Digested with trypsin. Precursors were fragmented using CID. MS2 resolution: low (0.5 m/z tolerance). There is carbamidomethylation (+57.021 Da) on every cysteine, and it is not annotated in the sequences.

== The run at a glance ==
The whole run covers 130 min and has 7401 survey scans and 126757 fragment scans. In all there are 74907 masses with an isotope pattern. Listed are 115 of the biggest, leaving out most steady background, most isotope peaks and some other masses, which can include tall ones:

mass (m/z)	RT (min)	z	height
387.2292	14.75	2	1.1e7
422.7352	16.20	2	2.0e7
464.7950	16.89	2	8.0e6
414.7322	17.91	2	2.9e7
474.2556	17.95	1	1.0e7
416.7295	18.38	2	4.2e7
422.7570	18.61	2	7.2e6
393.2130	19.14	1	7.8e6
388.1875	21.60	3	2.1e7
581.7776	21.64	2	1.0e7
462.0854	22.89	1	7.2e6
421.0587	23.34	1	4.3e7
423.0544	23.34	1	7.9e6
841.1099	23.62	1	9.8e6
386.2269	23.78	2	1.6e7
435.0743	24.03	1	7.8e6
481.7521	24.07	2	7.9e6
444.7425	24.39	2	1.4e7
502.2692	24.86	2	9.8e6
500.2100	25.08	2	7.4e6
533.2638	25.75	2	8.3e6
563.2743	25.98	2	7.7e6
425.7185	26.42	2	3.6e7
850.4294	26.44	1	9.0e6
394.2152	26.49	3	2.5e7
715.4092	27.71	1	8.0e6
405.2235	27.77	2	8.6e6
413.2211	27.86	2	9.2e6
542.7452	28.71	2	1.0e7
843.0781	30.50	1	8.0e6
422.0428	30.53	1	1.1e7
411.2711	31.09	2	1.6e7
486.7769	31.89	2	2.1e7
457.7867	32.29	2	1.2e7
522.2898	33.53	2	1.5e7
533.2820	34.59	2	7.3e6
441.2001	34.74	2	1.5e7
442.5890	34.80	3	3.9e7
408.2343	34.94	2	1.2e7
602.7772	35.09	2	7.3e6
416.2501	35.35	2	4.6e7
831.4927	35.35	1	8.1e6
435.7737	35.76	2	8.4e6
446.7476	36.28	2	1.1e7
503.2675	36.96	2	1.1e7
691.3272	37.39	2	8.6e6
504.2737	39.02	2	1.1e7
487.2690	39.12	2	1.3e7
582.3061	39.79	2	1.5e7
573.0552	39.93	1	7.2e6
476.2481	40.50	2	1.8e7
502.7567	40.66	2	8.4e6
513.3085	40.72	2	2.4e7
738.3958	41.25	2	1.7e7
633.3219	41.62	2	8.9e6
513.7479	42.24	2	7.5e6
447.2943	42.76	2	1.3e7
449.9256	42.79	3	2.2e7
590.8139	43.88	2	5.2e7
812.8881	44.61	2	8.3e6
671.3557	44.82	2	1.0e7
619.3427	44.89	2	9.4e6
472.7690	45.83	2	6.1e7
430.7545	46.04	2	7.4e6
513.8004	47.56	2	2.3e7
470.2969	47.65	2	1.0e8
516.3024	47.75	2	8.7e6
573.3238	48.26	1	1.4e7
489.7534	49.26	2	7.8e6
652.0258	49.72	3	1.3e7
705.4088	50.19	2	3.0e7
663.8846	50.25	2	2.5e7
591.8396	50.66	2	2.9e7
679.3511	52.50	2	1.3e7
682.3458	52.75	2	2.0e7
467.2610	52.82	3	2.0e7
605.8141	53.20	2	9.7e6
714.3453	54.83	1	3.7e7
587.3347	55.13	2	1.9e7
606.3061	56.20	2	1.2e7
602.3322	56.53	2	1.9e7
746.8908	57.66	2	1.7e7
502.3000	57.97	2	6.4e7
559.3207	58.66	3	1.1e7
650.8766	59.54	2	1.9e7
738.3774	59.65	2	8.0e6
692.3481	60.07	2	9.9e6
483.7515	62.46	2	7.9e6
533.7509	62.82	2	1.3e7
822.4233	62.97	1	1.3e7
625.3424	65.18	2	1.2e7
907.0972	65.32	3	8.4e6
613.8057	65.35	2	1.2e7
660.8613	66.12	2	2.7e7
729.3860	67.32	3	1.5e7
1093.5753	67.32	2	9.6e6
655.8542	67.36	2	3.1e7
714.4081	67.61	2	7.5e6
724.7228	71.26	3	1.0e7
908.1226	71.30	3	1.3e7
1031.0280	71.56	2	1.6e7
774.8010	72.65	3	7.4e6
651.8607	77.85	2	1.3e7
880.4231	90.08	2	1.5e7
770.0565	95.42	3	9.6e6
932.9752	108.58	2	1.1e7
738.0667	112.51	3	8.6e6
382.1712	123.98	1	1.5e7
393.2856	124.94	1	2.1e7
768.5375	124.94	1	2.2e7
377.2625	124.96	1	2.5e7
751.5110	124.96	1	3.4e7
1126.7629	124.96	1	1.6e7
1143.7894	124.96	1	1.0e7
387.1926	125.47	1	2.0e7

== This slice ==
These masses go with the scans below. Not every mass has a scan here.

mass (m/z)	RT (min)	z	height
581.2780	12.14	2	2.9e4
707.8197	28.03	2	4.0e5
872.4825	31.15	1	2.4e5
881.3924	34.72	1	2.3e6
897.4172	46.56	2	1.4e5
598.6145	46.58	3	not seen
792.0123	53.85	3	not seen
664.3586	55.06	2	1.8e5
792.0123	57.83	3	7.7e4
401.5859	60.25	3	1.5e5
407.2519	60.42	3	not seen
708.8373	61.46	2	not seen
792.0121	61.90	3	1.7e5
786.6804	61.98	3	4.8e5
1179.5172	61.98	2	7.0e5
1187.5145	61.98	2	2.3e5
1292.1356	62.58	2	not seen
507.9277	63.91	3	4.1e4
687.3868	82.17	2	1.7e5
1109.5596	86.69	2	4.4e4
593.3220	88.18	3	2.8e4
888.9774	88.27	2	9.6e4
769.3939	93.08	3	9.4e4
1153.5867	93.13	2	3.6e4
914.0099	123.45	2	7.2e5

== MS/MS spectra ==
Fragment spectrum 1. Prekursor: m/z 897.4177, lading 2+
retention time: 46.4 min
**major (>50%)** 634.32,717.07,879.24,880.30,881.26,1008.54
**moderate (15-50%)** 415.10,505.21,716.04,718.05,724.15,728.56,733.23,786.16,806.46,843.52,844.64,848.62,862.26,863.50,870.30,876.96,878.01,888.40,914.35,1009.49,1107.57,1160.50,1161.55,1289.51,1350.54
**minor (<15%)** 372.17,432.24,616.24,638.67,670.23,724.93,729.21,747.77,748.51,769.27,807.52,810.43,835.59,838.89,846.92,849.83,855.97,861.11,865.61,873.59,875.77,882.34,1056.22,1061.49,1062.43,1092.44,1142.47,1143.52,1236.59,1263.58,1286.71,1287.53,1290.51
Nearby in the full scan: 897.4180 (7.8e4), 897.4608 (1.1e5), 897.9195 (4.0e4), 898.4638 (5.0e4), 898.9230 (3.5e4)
Peak labels: y7 = 880.30; y5 = 634.32; y7+i = 881.26; y8 = 1008.54; prec-H2O^2 = 888.40; b11 = 1160.50; b8 = 786.16; b11+i = 1161.55; y8+i = 1009.49; y9 = 1107.57; y6 = 733.23; y4 = 505.21; b9 = 914.35; b12 = 1289.51; y11 = 1350.54; b11-H2O = 1142.47; y10 = 1236.59; b7-NH3 = 670.23; b12+i = 1290.51; b10 = 1061.49; b8-NH3 = 769.27; y5-H2O = 616.24
Interpretation: AATAENEVQFVETNDR, very high, 99%

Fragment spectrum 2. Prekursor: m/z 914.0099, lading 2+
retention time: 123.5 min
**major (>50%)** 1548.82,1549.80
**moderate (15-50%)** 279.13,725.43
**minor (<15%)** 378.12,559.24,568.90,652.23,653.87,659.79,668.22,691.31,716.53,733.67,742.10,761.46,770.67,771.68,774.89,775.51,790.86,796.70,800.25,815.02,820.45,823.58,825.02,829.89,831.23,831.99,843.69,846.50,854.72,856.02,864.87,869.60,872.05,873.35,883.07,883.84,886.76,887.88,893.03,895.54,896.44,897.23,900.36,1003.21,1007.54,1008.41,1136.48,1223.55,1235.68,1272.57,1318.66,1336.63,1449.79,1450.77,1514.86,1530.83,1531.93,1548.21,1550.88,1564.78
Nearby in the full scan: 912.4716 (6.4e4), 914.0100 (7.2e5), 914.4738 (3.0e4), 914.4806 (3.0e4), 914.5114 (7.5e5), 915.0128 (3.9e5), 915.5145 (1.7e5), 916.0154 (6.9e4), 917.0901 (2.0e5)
Peak labels: b14 = 1548.82; b14+i = 1549.80; y2 = 279.13; b13 = 1449.79; b14-H2O = 1530.83; b12 = 1336.63; b9 = 1007.54; y7 = 820.45; b13+i = 1450.77; y3 = 378.12; b10 = 1136.48; b12-H2O = 1318.66; b11 = 1223.55; b9+i = 1008.41; y6 = 691.31
Interpretation: ELAPLQELIESIIVPY, high, 90%

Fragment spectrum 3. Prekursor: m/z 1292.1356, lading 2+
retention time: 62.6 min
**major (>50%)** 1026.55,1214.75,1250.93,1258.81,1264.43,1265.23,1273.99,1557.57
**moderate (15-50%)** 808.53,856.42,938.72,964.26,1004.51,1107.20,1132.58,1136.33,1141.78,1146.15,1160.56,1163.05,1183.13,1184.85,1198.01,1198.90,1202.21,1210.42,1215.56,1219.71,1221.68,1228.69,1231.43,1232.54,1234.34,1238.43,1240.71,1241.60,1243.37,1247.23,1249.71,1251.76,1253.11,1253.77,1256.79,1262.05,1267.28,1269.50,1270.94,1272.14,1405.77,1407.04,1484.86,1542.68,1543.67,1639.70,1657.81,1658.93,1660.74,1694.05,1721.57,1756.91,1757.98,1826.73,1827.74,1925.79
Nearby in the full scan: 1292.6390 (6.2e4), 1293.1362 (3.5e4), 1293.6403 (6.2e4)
Peak labels: y12 = 1026.55; b14 = 1557.57; y18 = 1756.91; y15 = 1405.77; y16+i = 1543.67; y18+i = 1757.98; y16 = 1542.68; b11-H2O = 1160.56; y10 = 856.42; y17 = 1657.81; y17+i = 1658.93; y13 = 1141.78; y24^2 = 1198.01; b17 = 1826.73; y17-H2O = 1639.70; b17+i = 1827.74; b18 = 1925.79
Interpretation: STTSSYTVVDHTYDAVVVGAGGAGLR, high, 90%

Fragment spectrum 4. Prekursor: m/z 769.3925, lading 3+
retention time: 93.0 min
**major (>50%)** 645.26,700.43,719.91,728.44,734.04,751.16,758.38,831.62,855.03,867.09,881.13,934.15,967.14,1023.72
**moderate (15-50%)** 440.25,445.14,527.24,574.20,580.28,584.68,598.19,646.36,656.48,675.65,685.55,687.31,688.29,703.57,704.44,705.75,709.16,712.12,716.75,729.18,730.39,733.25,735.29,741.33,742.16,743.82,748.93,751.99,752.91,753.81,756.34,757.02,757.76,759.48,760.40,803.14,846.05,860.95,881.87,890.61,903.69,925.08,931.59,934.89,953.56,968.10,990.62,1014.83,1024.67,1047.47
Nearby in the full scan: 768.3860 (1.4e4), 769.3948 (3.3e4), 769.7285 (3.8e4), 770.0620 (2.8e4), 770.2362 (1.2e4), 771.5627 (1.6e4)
Peak labels: y7 = 758.38; b18^2 = 867.09; b20^2 = 967.14; b17^2 = 831.62; y18^2 = 934.15; y16^2 = 855.03; b21^2 = 1023.72; y6 = 645.26; y17^2 = 890.61; y5 = 574.20; b19^2 = 931.59; y10 = 1047.47; b15^2 = 709.16; b5 = 440.25; b7 = 598.19; b6 = 527.24; y7-NH3 or a9 = 741.33; y7+i = 759.48; b7-H2O = 580.28; y19^2 or y9 = 990.62; y13^2 = 712.12; y4 = 445.14; y6+i = 646.36
Interpretation: AIAAISAGNDDFIGTMIAEAINK, high, 90%

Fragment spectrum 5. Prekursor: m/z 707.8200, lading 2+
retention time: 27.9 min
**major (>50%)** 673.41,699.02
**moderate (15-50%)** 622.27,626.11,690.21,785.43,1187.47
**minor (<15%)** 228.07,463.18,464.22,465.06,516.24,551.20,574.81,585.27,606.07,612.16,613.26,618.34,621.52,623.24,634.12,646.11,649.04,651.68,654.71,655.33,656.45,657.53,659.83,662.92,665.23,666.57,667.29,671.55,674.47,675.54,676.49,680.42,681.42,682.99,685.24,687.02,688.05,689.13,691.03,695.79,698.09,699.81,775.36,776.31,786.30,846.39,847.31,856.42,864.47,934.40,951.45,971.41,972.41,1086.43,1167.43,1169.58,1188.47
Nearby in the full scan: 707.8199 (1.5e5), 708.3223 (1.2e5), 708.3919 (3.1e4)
Peak labels: prec-H2O^2 = 699.02; y11 = 1187.47; y6 = 622.27; y7 = 785.43; y5 = 551.20; y9 = 971.41; y10 = 1086.43; y11+i = 1188.47; b8-NH3 = 847.31; b6-H2O = 612.16; y8 = 856.42; y6+i = 623.24; b7-NH3 = 776.31; y7+i = 786.30; y4 = 464.22; b9-NH3 = 934.40; b9 = 951.45; b2 = 228.07; b8-H2O = 846.39; b8 = 864.47; y9+i = 972.41; b11 = 1167.43; b7-H2O = 775.36
Interpretation: LNTDDAYASSETK, very high, 99%

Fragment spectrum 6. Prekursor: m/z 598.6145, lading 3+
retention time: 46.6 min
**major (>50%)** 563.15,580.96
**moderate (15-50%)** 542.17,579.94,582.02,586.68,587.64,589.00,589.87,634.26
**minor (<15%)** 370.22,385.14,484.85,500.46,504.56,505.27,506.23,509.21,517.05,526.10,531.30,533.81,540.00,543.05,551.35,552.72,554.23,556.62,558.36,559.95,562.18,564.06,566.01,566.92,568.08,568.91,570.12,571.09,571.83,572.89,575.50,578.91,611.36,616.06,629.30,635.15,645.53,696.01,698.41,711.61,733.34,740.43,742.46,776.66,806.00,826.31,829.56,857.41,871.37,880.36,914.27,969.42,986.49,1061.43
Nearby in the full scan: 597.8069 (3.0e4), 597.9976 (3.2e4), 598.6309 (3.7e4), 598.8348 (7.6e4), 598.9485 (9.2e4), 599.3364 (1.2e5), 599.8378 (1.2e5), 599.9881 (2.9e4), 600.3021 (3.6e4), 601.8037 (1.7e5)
Same neutral mass as scan 1, at another charge and at about the same time. The peaks in common include that scan's b10, y4, y5, y6 and y7.
Peak labels: b11^2 = 580.96; y5 = 634.26; b10^2 = 531.30; b6 = 558.36; b11-H2O^2 = 571.83; y4 = 505.27; b12^2 = 645.53; y9^2 = 554.23; y5+i = 635.15; b13^2 = 696.01; y12^2 = 740.43; y6 = 733.34; y7 = 880.36; b10 = 1061.43
Interpretation: AATAENEVQFVETNDR, high, 90%

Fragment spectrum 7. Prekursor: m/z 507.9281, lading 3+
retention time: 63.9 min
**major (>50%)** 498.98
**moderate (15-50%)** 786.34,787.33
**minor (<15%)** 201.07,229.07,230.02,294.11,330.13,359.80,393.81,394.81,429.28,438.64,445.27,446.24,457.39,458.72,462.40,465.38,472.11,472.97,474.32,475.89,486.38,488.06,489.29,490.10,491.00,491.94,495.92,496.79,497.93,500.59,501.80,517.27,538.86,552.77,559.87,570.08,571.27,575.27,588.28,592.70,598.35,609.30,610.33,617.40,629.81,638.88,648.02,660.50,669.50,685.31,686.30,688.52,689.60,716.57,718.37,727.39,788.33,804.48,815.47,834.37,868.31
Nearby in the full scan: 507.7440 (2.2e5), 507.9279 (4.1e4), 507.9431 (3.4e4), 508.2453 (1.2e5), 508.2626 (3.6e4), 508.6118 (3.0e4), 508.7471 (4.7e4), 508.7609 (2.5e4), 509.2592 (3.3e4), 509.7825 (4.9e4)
Peak labels: b5 = 498.98; b12^2 = 688.52; y11^2 = 648.02; y4 = 446.24; b9^2 = 538.86; y5 = 609.30; b8^2 = 457.39; b7 = 727.39
Interpretation: NITGLVEWYGQNK, very high, 98%

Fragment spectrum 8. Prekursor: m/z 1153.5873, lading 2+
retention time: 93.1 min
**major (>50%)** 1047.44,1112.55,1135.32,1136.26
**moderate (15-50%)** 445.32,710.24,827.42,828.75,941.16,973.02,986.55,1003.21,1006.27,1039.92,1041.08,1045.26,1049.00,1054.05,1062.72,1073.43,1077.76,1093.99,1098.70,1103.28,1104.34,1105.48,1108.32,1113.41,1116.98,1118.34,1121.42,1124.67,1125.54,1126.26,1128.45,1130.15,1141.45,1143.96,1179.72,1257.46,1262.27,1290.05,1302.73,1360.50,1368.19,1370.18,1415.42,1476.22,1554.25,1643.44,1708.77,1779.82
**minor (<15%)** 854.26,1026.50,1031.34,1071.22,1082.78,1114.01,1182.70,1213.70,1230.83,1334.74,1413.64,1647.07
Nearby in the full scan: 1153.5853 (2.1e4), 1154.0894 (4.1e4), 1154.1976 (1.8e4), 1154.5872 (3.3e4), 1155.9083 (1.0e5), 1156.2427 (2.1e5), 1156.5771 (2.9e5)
Peak labels: y10 = 1047.44; y22^2 = 1118.34; y16 = 1708.77; b12-H2O = 1128.45; y4 = 445.32; y17 = 1779.82
Interpretation: AIAAISAGNDDFIGTMIAEAINK, high, 90%

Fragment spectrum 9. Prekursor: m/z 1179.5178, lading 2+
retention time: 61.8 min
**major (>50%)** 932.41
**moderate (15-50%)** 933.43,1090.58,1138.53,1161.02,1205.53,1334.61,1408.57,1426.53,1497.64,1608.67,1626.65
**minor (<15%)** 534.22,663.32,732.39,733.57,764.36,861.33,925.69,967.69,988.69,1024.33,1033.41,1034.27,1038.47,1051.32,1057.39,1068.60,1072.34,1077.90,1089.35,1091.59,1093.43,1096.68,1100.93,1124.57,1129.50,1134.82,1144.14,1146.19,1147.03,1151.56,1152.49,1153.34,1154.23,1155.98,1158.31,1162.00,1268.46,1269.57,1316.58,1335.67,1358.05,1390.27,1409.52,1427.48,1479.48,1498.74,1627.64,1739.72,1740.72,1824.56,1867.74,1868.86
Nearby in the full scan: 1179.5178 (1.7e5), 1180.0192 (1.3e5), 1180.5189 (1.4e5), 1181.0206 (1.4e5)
Peak labels: y9 = 932.41; y14 = 1497.64; y15 = 1626.65; y13 = 1334.61; b13 = 1426.53; y11 = 1090.58; b13-H2O = 1408.57; y12 = 1205.53; y9+i = 933.43; y15-H2O = 1608.67; b10 = 1153.34; b11 = 1268.46; y16 = 1739.72; b9 = 1024.33; y14+i = 1498.74; y5 = 534.22; b13+i = 1427.48; y11+i = 1091.59; b8 = 861.33; y7 = 764.36; y15+i = 1627.64; y13+i = 1335.67; y20^2 = 1057.39; y6 = 663.32; b7 = 732.39; y10 = 1033.41; y13-H2O = 1316.58; y16+i = 1740.72; b10+i = 1154.23; y10+i = 1034.27; b11+i = 1269.57
Interpretation: MLMDGAIEYEDGTPATEAQMGK, very high, 99%

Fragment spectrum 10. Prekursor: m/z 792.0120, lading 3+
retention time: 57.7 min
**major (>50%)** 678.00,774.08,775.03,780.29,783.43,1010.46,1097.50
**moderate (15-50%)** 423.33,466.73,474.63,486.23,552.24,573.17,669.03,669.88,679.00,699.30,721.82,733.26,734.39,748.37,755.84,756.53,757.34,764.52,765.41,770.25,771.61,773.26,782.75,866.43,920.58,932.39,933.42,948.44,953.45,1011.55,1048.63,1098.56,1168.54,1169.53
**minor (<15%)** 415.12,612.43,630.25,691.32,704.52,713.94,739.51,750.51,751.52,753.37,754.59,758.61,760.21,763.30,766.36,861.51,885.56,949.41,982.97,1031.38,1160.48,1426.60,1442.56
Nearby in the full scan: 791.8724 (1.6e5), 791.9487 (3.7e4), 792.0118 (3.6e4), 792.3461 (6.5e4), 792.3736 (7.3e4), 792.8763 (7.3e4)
Peak labels: b13^2 = 721.82; y7 = 764.52; b14^2 = 770.25; y9 = 932.39; y9^2 = 466.73; y9+i = 933.42; b7 = 748.37; y7+i = 765.41; b13 = 1442.56
Interpretation: MLM(+15.99)DGAIEYEDGTPATEAQMGK, very low, 20%; alternatively MLMDGAIEYEDGTPATEAQM(+15.99)GK, very low, 20%; alternatively M(+15.99)LMDGAIEYEDGTPATEAQMGK, very low, 20%
Localization is not certain.

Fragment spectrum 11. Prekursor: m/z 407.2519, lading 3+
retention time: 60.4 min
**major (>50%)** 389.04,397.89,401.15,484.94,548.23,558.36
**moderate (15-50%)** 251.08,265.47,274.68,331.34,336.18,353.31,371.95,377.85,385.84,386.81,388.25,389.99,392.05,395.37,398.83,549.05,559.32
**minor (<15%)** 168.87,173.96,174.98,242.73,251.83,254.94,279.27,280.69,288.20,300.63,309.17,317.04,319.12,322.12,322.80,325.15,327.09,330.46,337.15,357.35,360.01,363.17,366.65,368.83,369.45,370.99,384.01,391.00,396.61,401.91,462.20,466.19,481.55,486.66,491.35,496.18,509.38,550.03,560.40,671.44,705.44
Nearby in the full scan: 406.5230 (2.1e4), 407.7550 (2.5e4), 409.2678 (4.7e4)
Peak labels: y4 = 548.23; y8^2 = 484.94; b5 = 558.36; y5^2 = 331.34; b6^2 = 336.18; y4^2 = 274.68; y4+i = 549.05; b2 = 251.08; b5+i = 559.32; b6 = 671.44; y1 = 174.98; y2 = 288.20; b8^2 = 466.19; b6-H2O^2 = 327.09
Interpretation: LHPPLIM(+15.99)LLR at M+1, very high, 99%

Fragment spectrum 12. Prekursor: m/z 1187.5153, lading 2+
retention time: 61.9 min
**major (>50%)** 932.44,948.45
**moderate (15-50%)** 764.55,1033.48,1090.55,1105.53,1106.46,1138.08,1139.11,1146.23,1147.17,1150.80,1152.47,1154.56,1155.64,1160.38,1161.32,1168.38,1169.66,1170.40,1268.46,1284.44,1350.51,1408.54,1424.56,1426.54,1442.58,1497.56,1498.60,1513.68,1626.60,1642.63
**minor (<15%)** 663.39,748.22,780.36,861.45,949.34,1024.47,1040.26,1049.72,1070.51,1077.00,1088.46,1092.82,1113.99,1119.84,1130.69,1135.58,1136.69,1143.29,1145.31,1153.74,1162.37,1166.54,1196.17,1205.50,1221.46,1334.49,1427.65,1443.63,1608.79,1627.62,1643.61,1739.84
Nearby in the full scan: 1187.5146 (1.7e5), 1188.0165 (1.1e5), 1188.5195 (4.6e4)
Compared with scan 9, the neutral mass is about 15.99 Da heavier. Shared peaks include scan 9's y9, y10, y11, y12, y13, y14, y15 and y16. Moved by the same mass: that scan's b7 to 748.22, b10 to 1169.66, b11 to 1284.44, b13 to 1442.58.
Peak labels: y9 = 932.44; b10 = 1169.66; y15 = 1626.60; y11 = 1090.55; b13 = 1442.58; y14 = 1497.56; y14+i = 1498.60; y10 = 1033.48; b13-H2O = 1424.56; b11 = 1284.44; y6 = 663.39; b7 = 748.22; y16 = 1739.84; y12 = 1205.50; y13 = 1334.49; y15+i = 1627.62; b13+i = 1443.63; y21^2 = 1113.99
Interpretation: M(+15.99)LMDGAIEYEDGTPATEAQMGK, low, 60%; alternatively MLMDGAIEYEDGTPATEAQM(+15.99)GK, very low, 25%; alternatively MLM(+15.99)DGAIEYEDGTPATEAQMGK, very low, 15%
Localization is not certain.

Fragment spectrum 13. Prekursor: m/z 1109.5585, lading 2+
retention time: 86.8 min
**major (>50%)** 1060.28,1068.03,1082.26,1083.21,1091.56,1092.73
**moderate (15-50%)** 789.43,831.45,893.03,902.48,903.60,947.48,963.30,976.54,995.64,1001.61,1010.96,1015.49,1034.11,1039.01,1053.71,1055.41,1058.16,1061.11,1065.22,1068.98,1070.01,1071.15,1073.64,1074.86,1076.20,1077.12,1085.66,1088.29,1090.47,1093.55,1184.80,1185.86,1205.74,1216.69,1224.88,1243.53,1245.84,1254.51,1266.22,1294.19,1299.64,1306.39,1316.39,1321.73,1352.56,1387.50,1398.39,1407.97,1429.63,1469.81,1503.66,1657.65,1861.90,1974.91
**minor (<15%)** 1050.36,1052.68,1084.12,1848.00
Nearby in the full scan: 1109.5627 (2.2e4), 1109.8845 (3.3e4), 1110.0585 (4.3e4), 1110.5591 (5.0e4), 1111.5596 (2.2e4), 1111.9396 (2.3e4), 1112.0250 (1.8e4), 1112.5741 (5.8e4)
Peak labels: y7 = 789.43; b11 = 1088.29; b19 = 1974.91; b18 = 1861.90; b13 = 1316.39; y8 = 902.48; y9 = 1015.49; y11 = 1245.84; b14 = 1429.63; b16 = 1657.65; y13 = 1503.66; y17 = 1848.00
Interpretation: SALVASDAEEDDILDLGFLPK, high, 90%

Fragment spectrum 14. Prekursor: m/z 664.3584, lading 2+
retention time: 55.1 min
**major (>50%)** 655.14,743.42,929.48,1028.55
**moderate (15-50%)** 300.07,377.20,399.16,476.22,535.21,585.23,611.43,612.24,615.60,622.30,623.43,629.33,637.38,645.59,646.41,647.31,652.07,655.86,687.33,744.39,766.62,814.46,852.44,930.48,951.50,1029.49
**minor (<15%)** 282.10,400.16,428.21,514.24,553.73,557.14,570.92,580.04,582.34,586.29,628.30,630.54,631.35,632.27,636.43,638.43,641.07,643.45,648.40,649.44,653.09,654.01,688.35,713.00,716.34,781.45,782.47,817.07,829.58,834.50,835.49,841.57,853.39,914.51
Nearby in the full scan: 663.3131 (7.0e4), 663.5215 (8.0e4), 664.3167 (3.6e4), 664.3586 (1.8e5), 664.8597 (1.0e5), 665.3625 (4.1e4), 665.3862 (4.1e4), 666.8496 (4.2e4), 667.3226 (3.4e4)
Peak labels: y9 = 929.48; y7 = 743.42; prec-H2O^2 = 655.14; y10 = 1028.55; b6 = 585.23; y6-NH3 = 629.33; y6 = 646.41; b3 = 300.07; b4 = 399.16; y9+i = 930.48; b10 = 951.50; y3 = 377.20; y8 = 814.46; b9 = 852.44; y6+i = 647.31; y10+i = 1029.49; y4 = 476.22; y7+i = 744.39; b5 = 514.24; b3-H2O = 282.10; b9-H2O = 834.50; b9+i = 853.39; b6+i = 586.29; b4+i = 400.16
Interpretation: (+42.01)-GTVVDAPAVVTEK, very high, 99%

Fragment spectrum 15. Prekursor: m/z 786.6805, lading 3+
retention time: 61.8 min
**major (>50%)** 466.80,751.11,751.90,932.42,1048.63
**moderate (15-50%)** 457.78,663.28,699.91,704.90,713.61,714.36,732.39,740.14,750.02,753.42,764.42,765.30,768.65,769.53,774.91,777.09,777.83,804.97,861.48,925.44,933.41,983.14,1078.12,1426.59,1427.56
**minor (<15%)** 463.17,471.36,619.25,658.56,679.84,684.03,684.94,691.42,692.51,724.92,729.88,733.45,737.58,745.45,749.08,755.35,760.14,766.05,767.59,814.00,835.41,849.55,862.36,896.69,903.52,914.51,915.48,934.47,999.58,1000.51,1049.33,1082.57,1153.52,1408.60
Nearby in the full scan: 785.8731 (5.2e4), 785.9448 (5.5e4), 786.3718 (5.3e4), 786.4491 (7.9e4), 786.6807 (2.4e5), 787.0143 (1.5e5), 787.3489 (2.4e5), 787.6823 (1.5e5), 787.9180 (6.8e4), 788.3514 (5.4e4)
Same neutral mass as scan 9, in a different charge state and at about the same time. The peaks in common include that scan's b7, b10, b13, y7 and y9.
Peak labels: y9 = 932.42; y9^2 = 466.80; y20-H2O^2 = 1048.63; y9+i = 933.41; b13^2 = 713.61; b13 = 1426.59; b7 = 732.39; b8 or y16-H2O^2 = 861.48; y7 = 764.42; y19-H2O^2 = 983.14; y6 or b12^2 = 663.28; b14-H2O^2 = 753.42; b13+i = 1427.56; y7+i = 765.30; b13-H2O^2 = 704.90; b20^2 = 1078.12; y8 = 835.41; y15^2 = 814.00; b6 = 619.25; b7+i = 733.45; y4 = 463.17; b13-H2O = 1408.60; y9-H2O = 914.51; b10 = 1153.52
Interpretation: MLMDGAIEYEDGTPATEAQMGK, high, 90%

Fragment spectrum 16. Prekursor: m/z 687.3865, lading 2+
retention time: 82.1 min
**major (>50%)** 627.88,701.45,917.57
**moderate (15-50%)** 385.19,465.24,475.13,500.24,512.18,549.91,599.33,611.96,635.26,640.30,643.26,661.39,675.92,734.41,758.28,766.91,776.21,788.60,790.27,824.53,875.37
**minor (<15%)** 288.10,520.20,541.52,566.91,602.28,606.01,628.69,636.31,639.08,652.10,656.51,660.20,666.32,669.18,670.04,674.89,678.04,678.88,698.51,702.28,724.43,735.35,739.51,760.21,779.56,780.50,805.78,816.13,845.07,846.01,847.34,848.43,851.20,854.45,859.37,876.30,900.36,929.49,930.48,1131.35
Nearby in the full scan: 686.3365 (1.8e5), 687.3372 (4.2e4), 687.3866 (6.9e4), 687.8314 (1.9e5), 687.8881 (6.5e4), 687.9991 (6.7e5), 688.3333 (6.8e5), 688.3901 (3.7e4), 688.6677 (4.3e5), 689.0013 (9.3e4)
Peak labels: y6 = 734.41; y5 = 635.26; b6 = 640.30; y10^2 = 602.28; y7 = 847.34; y4 = 520.20; b8 = 854.45; b7 = 739.51; y5+i = 636.31; y6+i = 735.35; y7+i = 848.43
Interpretation: GILDQIVDPYLK, low, 60%

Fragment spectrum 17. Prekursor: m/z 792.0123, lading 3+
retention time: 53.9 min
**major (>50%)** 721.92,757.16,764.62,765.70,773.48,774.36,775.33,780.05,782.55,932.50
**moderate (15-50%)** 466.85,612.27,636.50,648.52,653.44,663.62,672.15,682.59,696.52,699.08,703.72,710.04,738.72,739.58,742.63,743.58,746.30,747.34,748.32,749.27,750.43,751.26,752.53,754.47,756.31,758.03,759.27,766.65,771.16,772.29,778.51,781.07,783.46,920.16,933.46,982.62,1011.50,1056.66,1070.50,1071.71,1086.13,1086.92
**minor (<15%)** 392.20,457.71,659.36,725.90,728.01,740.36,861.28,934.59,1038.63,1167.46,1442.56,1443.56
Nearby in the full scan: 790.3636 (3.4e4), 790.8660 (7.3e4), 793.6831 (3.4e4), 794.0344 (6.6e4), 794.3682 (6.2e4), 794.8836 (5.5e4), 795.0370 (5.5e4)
Peak labels: y9 = 932.50; y7 = 764.62; b13^2 = 721.92; y9^2 = 466.85; y9+i = 933.46; b7 = 748.32; b20^2 = 1086.13; b19-H2O^2 = 1011.50; y7-NH3 = 747.34; y7-H2O = 746.30; b13 = 1442.56; b3 = 392.20; b13+i = 1443.56
Interpretation: M(+15.99)LMDGAIEYEDGTPATEAQMGK, low, 50%; alternatively MLM(+15.99)DGAIEYEDGTPATEAQMGK, low, 40%
Localization is not certain.

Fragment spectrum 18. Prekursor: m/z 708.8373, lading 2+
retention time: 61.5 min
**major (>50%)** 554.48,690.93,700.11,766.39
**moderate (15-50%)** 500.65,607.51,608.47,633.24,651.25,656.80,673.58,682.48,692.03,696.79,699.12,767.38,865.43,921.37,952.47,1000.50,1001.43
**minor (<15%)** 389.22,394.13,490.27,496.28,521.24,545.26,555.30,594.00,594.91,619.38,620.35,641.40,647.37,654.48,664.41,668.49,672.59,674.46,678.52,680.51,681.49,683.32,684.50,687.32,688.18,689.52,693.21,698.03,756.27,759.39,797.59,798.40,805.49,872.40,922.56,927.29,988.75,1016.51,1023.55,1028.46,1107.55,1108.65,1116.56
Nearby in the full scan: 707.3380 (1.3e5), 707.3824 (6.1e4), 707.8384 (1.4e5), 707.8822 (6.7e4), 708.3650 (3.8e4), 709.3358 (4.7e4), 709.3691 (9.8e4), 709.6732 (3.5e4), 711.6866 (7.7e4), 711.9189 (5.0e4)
Peak labels: y6 = 766.39; prec-H2O^2 = 700.11; b6-H2O = 633.24; b6 = 651.25; y8 = 952.47; y6+i = 767.38; y7 = 865.43; y5 = 619.38; y4 = 490.27; b3 = 394.13; y3 = 389.22; b7 = 798.40; b8 = 927.29; y9 = 1023.55; b9 = 1028.46
Interpretation: DYDASVFETTIR, very high, 99%

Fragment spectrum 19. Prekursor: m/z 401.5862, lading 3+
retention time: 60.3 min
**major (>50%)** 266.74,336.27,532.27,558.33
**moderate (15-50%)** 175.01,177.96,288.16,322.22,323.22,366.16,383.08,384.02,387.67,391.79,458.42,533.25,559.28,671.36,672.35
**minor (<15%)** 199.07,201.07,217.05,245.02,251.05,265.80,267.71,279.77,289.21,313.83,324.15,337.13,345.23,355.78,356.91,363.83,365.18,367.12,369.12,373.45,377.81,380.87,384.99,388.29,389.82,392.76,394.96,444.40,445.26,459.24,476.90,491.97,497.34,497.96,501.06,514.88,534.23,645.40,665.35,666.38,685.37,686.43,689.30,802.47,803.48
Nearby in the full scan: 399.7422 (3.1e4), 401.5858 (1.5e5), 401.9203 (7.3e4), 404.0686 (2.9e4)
Peak labels: b6^2 = 336.27; y4 = 532.27; y4^2 = 266.74; b5 = 558.33; b6 = 671.36; b8^2 = 458.42; y5^2 = 323.22; y2 = 288.16; y4+i = 533.25; b5+i = 559.28; b6+i = 672.35; y1 = 175.01; y8^2 = 476.90; y5 = 645.40; b7 = 802.47; b5^2 = 279.77; y3^2 = 201.07; b7+i = 803.48; b2 = 251.05; b9^2 = 514.88
Interpretation: LHPPLIMLLR, very high, 99%

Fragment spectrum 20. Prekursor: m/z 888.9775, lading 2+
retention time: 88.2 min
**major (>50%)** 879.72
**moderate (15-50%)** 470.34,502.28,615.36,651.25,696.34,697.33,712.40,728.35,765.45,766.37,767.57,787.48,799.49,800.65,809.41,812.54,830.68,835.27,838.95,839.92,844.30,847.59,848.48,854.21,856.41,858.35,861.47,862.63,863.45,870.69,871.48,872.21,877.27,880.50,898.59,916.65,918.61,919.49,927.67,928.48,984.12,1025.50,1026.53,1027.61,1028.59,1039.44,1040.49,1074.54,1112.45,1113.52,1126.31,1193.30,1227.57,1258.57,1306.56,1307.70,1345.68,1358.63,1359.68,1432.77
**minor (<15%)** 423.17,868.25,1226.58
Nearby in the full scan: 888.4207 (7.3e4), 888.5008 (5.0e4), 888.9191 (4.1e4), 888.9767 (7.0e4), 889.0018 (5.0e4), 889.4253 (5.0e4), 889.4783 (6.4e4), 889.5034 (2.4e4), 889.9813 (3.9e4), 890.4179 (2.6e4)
Peak labels: prec-H2O^2 = 879.72; y7 = 799.49; y14^2 = 767.57; y5 = 615.36; y4 = 502.28; y9 = 1027.61; y6 = 728.35; b13-H2O = 1358.63; y7+i = 800.65; y8 = 898.59; y13 = 1432.77; y12 = 1345.68; b12-NH3 = 1258.57; y9+i = 1028.59; b13-H2O+i = 1359.68
Interpretation: NETSGNFEVALLTILR, very high, 99%

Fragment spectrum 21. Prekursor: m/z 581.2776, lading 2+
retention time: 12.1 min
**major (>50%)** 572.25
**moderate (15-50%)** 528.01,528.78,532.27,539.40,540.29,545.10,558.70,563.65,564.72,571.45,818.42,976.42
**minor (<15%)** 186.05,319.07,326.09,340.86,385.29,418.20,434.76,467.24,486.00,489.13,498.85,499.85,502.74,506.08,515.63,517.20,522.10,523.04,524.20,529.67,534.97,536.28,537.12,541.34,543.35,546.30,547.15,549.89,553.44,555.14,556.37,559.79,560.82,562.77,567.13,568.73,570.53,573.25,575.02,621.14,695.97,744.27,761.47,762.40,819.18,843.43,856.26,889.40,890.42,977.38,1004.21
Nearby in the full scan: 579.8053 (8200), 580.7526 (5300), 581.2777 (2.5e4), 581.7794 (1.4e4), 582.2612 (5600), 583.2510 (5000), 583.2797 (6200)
Peak labels: prec-H2O^2 = 572.25; y9 = 818.42; y11 = 976.42; y10 = 889.40; y4 = 418.20; y11+i = 977.38; b10 = 843.43; y10+i = 890.42; b4-H2O = 326.09; y3 = 319.07; y12^2 = 524.20; b2 = 186.05; y8 = 761.47; b9 = 744.27
Interpretation: NASAGGQSAVGDK, very high, 99%

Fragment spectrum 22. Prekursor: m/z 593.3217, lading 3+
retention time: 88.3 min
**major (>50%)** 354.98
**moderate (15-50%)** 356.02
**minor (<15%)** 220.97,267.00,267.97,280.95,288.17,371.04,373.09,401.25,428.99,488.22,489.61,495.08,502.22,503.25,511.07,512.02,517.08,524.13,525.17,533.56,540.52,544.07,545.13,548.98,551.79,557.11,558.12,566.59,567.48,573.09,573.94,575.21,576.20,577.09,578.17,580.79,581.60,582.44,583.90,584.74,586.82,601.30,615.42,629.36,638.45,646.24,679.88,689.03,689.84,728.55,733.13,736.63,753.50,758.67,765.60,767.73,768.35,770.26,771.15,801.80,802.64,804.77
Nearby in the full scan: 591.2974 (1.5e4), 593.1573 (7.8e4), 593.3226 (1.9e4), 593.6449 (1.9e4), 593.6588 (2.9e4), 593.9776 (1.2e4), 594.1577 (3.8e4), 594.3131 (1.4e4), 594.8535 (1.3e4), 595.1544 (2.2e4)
Peak labels: a6 = 575.21; b11^2 = 581.60; b12^2 = 638.45; y4 = 502.22; y3 = 401.25; y5 = 615.42; y4+i = 503.25; y2 = 288.17
Interpretation: NETSGNFEVALLTILR at M+1, high, 90%

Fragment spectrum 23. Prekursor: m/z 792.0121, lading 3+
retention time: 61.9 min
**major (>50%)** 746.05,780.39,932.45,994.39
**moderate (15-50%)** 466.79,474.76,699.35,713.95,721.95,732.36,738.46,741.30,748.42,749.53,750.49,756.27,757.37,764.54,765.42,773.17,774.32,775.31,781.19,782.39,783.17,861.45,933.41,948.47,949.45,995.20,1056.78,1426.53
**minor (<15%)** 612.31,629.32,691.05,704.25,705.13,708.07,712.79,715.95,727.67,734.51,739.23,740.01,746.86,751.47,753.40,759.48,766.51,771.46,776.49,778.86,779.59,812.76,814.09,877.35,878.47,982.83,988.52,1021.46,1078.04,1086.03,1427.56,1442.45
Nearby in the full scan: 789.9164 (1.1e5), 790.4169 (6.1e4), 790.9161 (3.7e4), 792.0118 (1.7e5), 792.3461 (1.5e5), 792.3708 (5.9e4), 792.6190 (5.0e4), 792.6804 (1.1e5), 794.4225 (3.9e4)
Compared with scan 9, the neutral mass is about 15.99 Da heavier. Shared peaks include that scan's b7, b8 and b13. Shifted by that mass: that scan's y7 to 780.39, y9 to 948.47.
Peak labels: y7 = 780.39; y9 = 948.47; b13^2 = 713.95; y14^2 = 757.37; y9^2 = 474.76; b7 = 732.36; b13 = 1426.53; y9+i = 949.45; b8 = 861.45; b20^2 = 1086.03; b13+i = 1427.56; y16^2 = 878.47; b14-H2O^2 = 753.40
Interpretation: MLMDGAIEYEDGTPATEAQM(+15.99)GK, low, 55%

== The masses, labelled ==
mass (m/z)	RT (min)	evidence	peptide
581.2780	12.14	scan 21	NASAGGQSAVGDK
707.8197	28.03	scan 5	LNTDDAYASSETK
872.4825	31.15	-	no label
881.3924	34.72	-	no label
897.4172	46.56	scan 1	AATAENEVQFVETNDR
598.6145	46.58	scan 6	AATAENEVQFVETNDR
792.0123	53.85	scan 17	M(+15.99)LMDGAIEYEDGTPATEAQMGK (site uncertain)
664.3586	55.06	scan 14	(+42.01)-GTVVDAPAVVTEK
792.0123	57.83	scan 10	MLM(+15.99)DGAIEYEDGTPATEAQMGK (only a guess)
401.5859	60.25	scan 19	LHPPLIMLLR
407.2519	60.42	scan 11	LHPPLIM(+15.99)LLR at M+1
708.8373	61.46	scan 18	DYDASVFETTIR
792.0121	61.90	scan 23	MLMDGAIEYEDGTPATEAQM(+15.99)GK (uncertain)
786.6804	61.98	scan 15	MLMDGAIEYEDGTPATEAQMGK
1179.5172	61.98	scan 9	MLMDGAIEYEDGTPATEAQMGK
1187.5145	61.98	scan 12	M(+15.99)LMDGAIEYEDGTPATEAQMGK (site uncertain)
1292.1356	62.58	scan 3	STTSSYTVVDHTYDAVVVGAGGAGLR
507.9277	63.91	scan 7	NITGLVEWYGQNK
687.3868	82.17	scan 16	GILDQIVDPYLK (uncertain)
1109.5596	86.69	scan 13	SALVASDAEEDDILDLGFLPK
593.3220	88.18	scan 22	NETSGNFEVALLTILR at M+1
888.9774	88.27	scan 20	NETSGNFEVALLTILR
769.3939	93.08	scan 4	AIAAISAGNDDFIGTMIAEAINK
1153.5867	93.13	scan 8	AIAAISAGNDDFIGTMIAEAINK
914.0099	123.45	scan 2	ELAPLQELIESIIVPY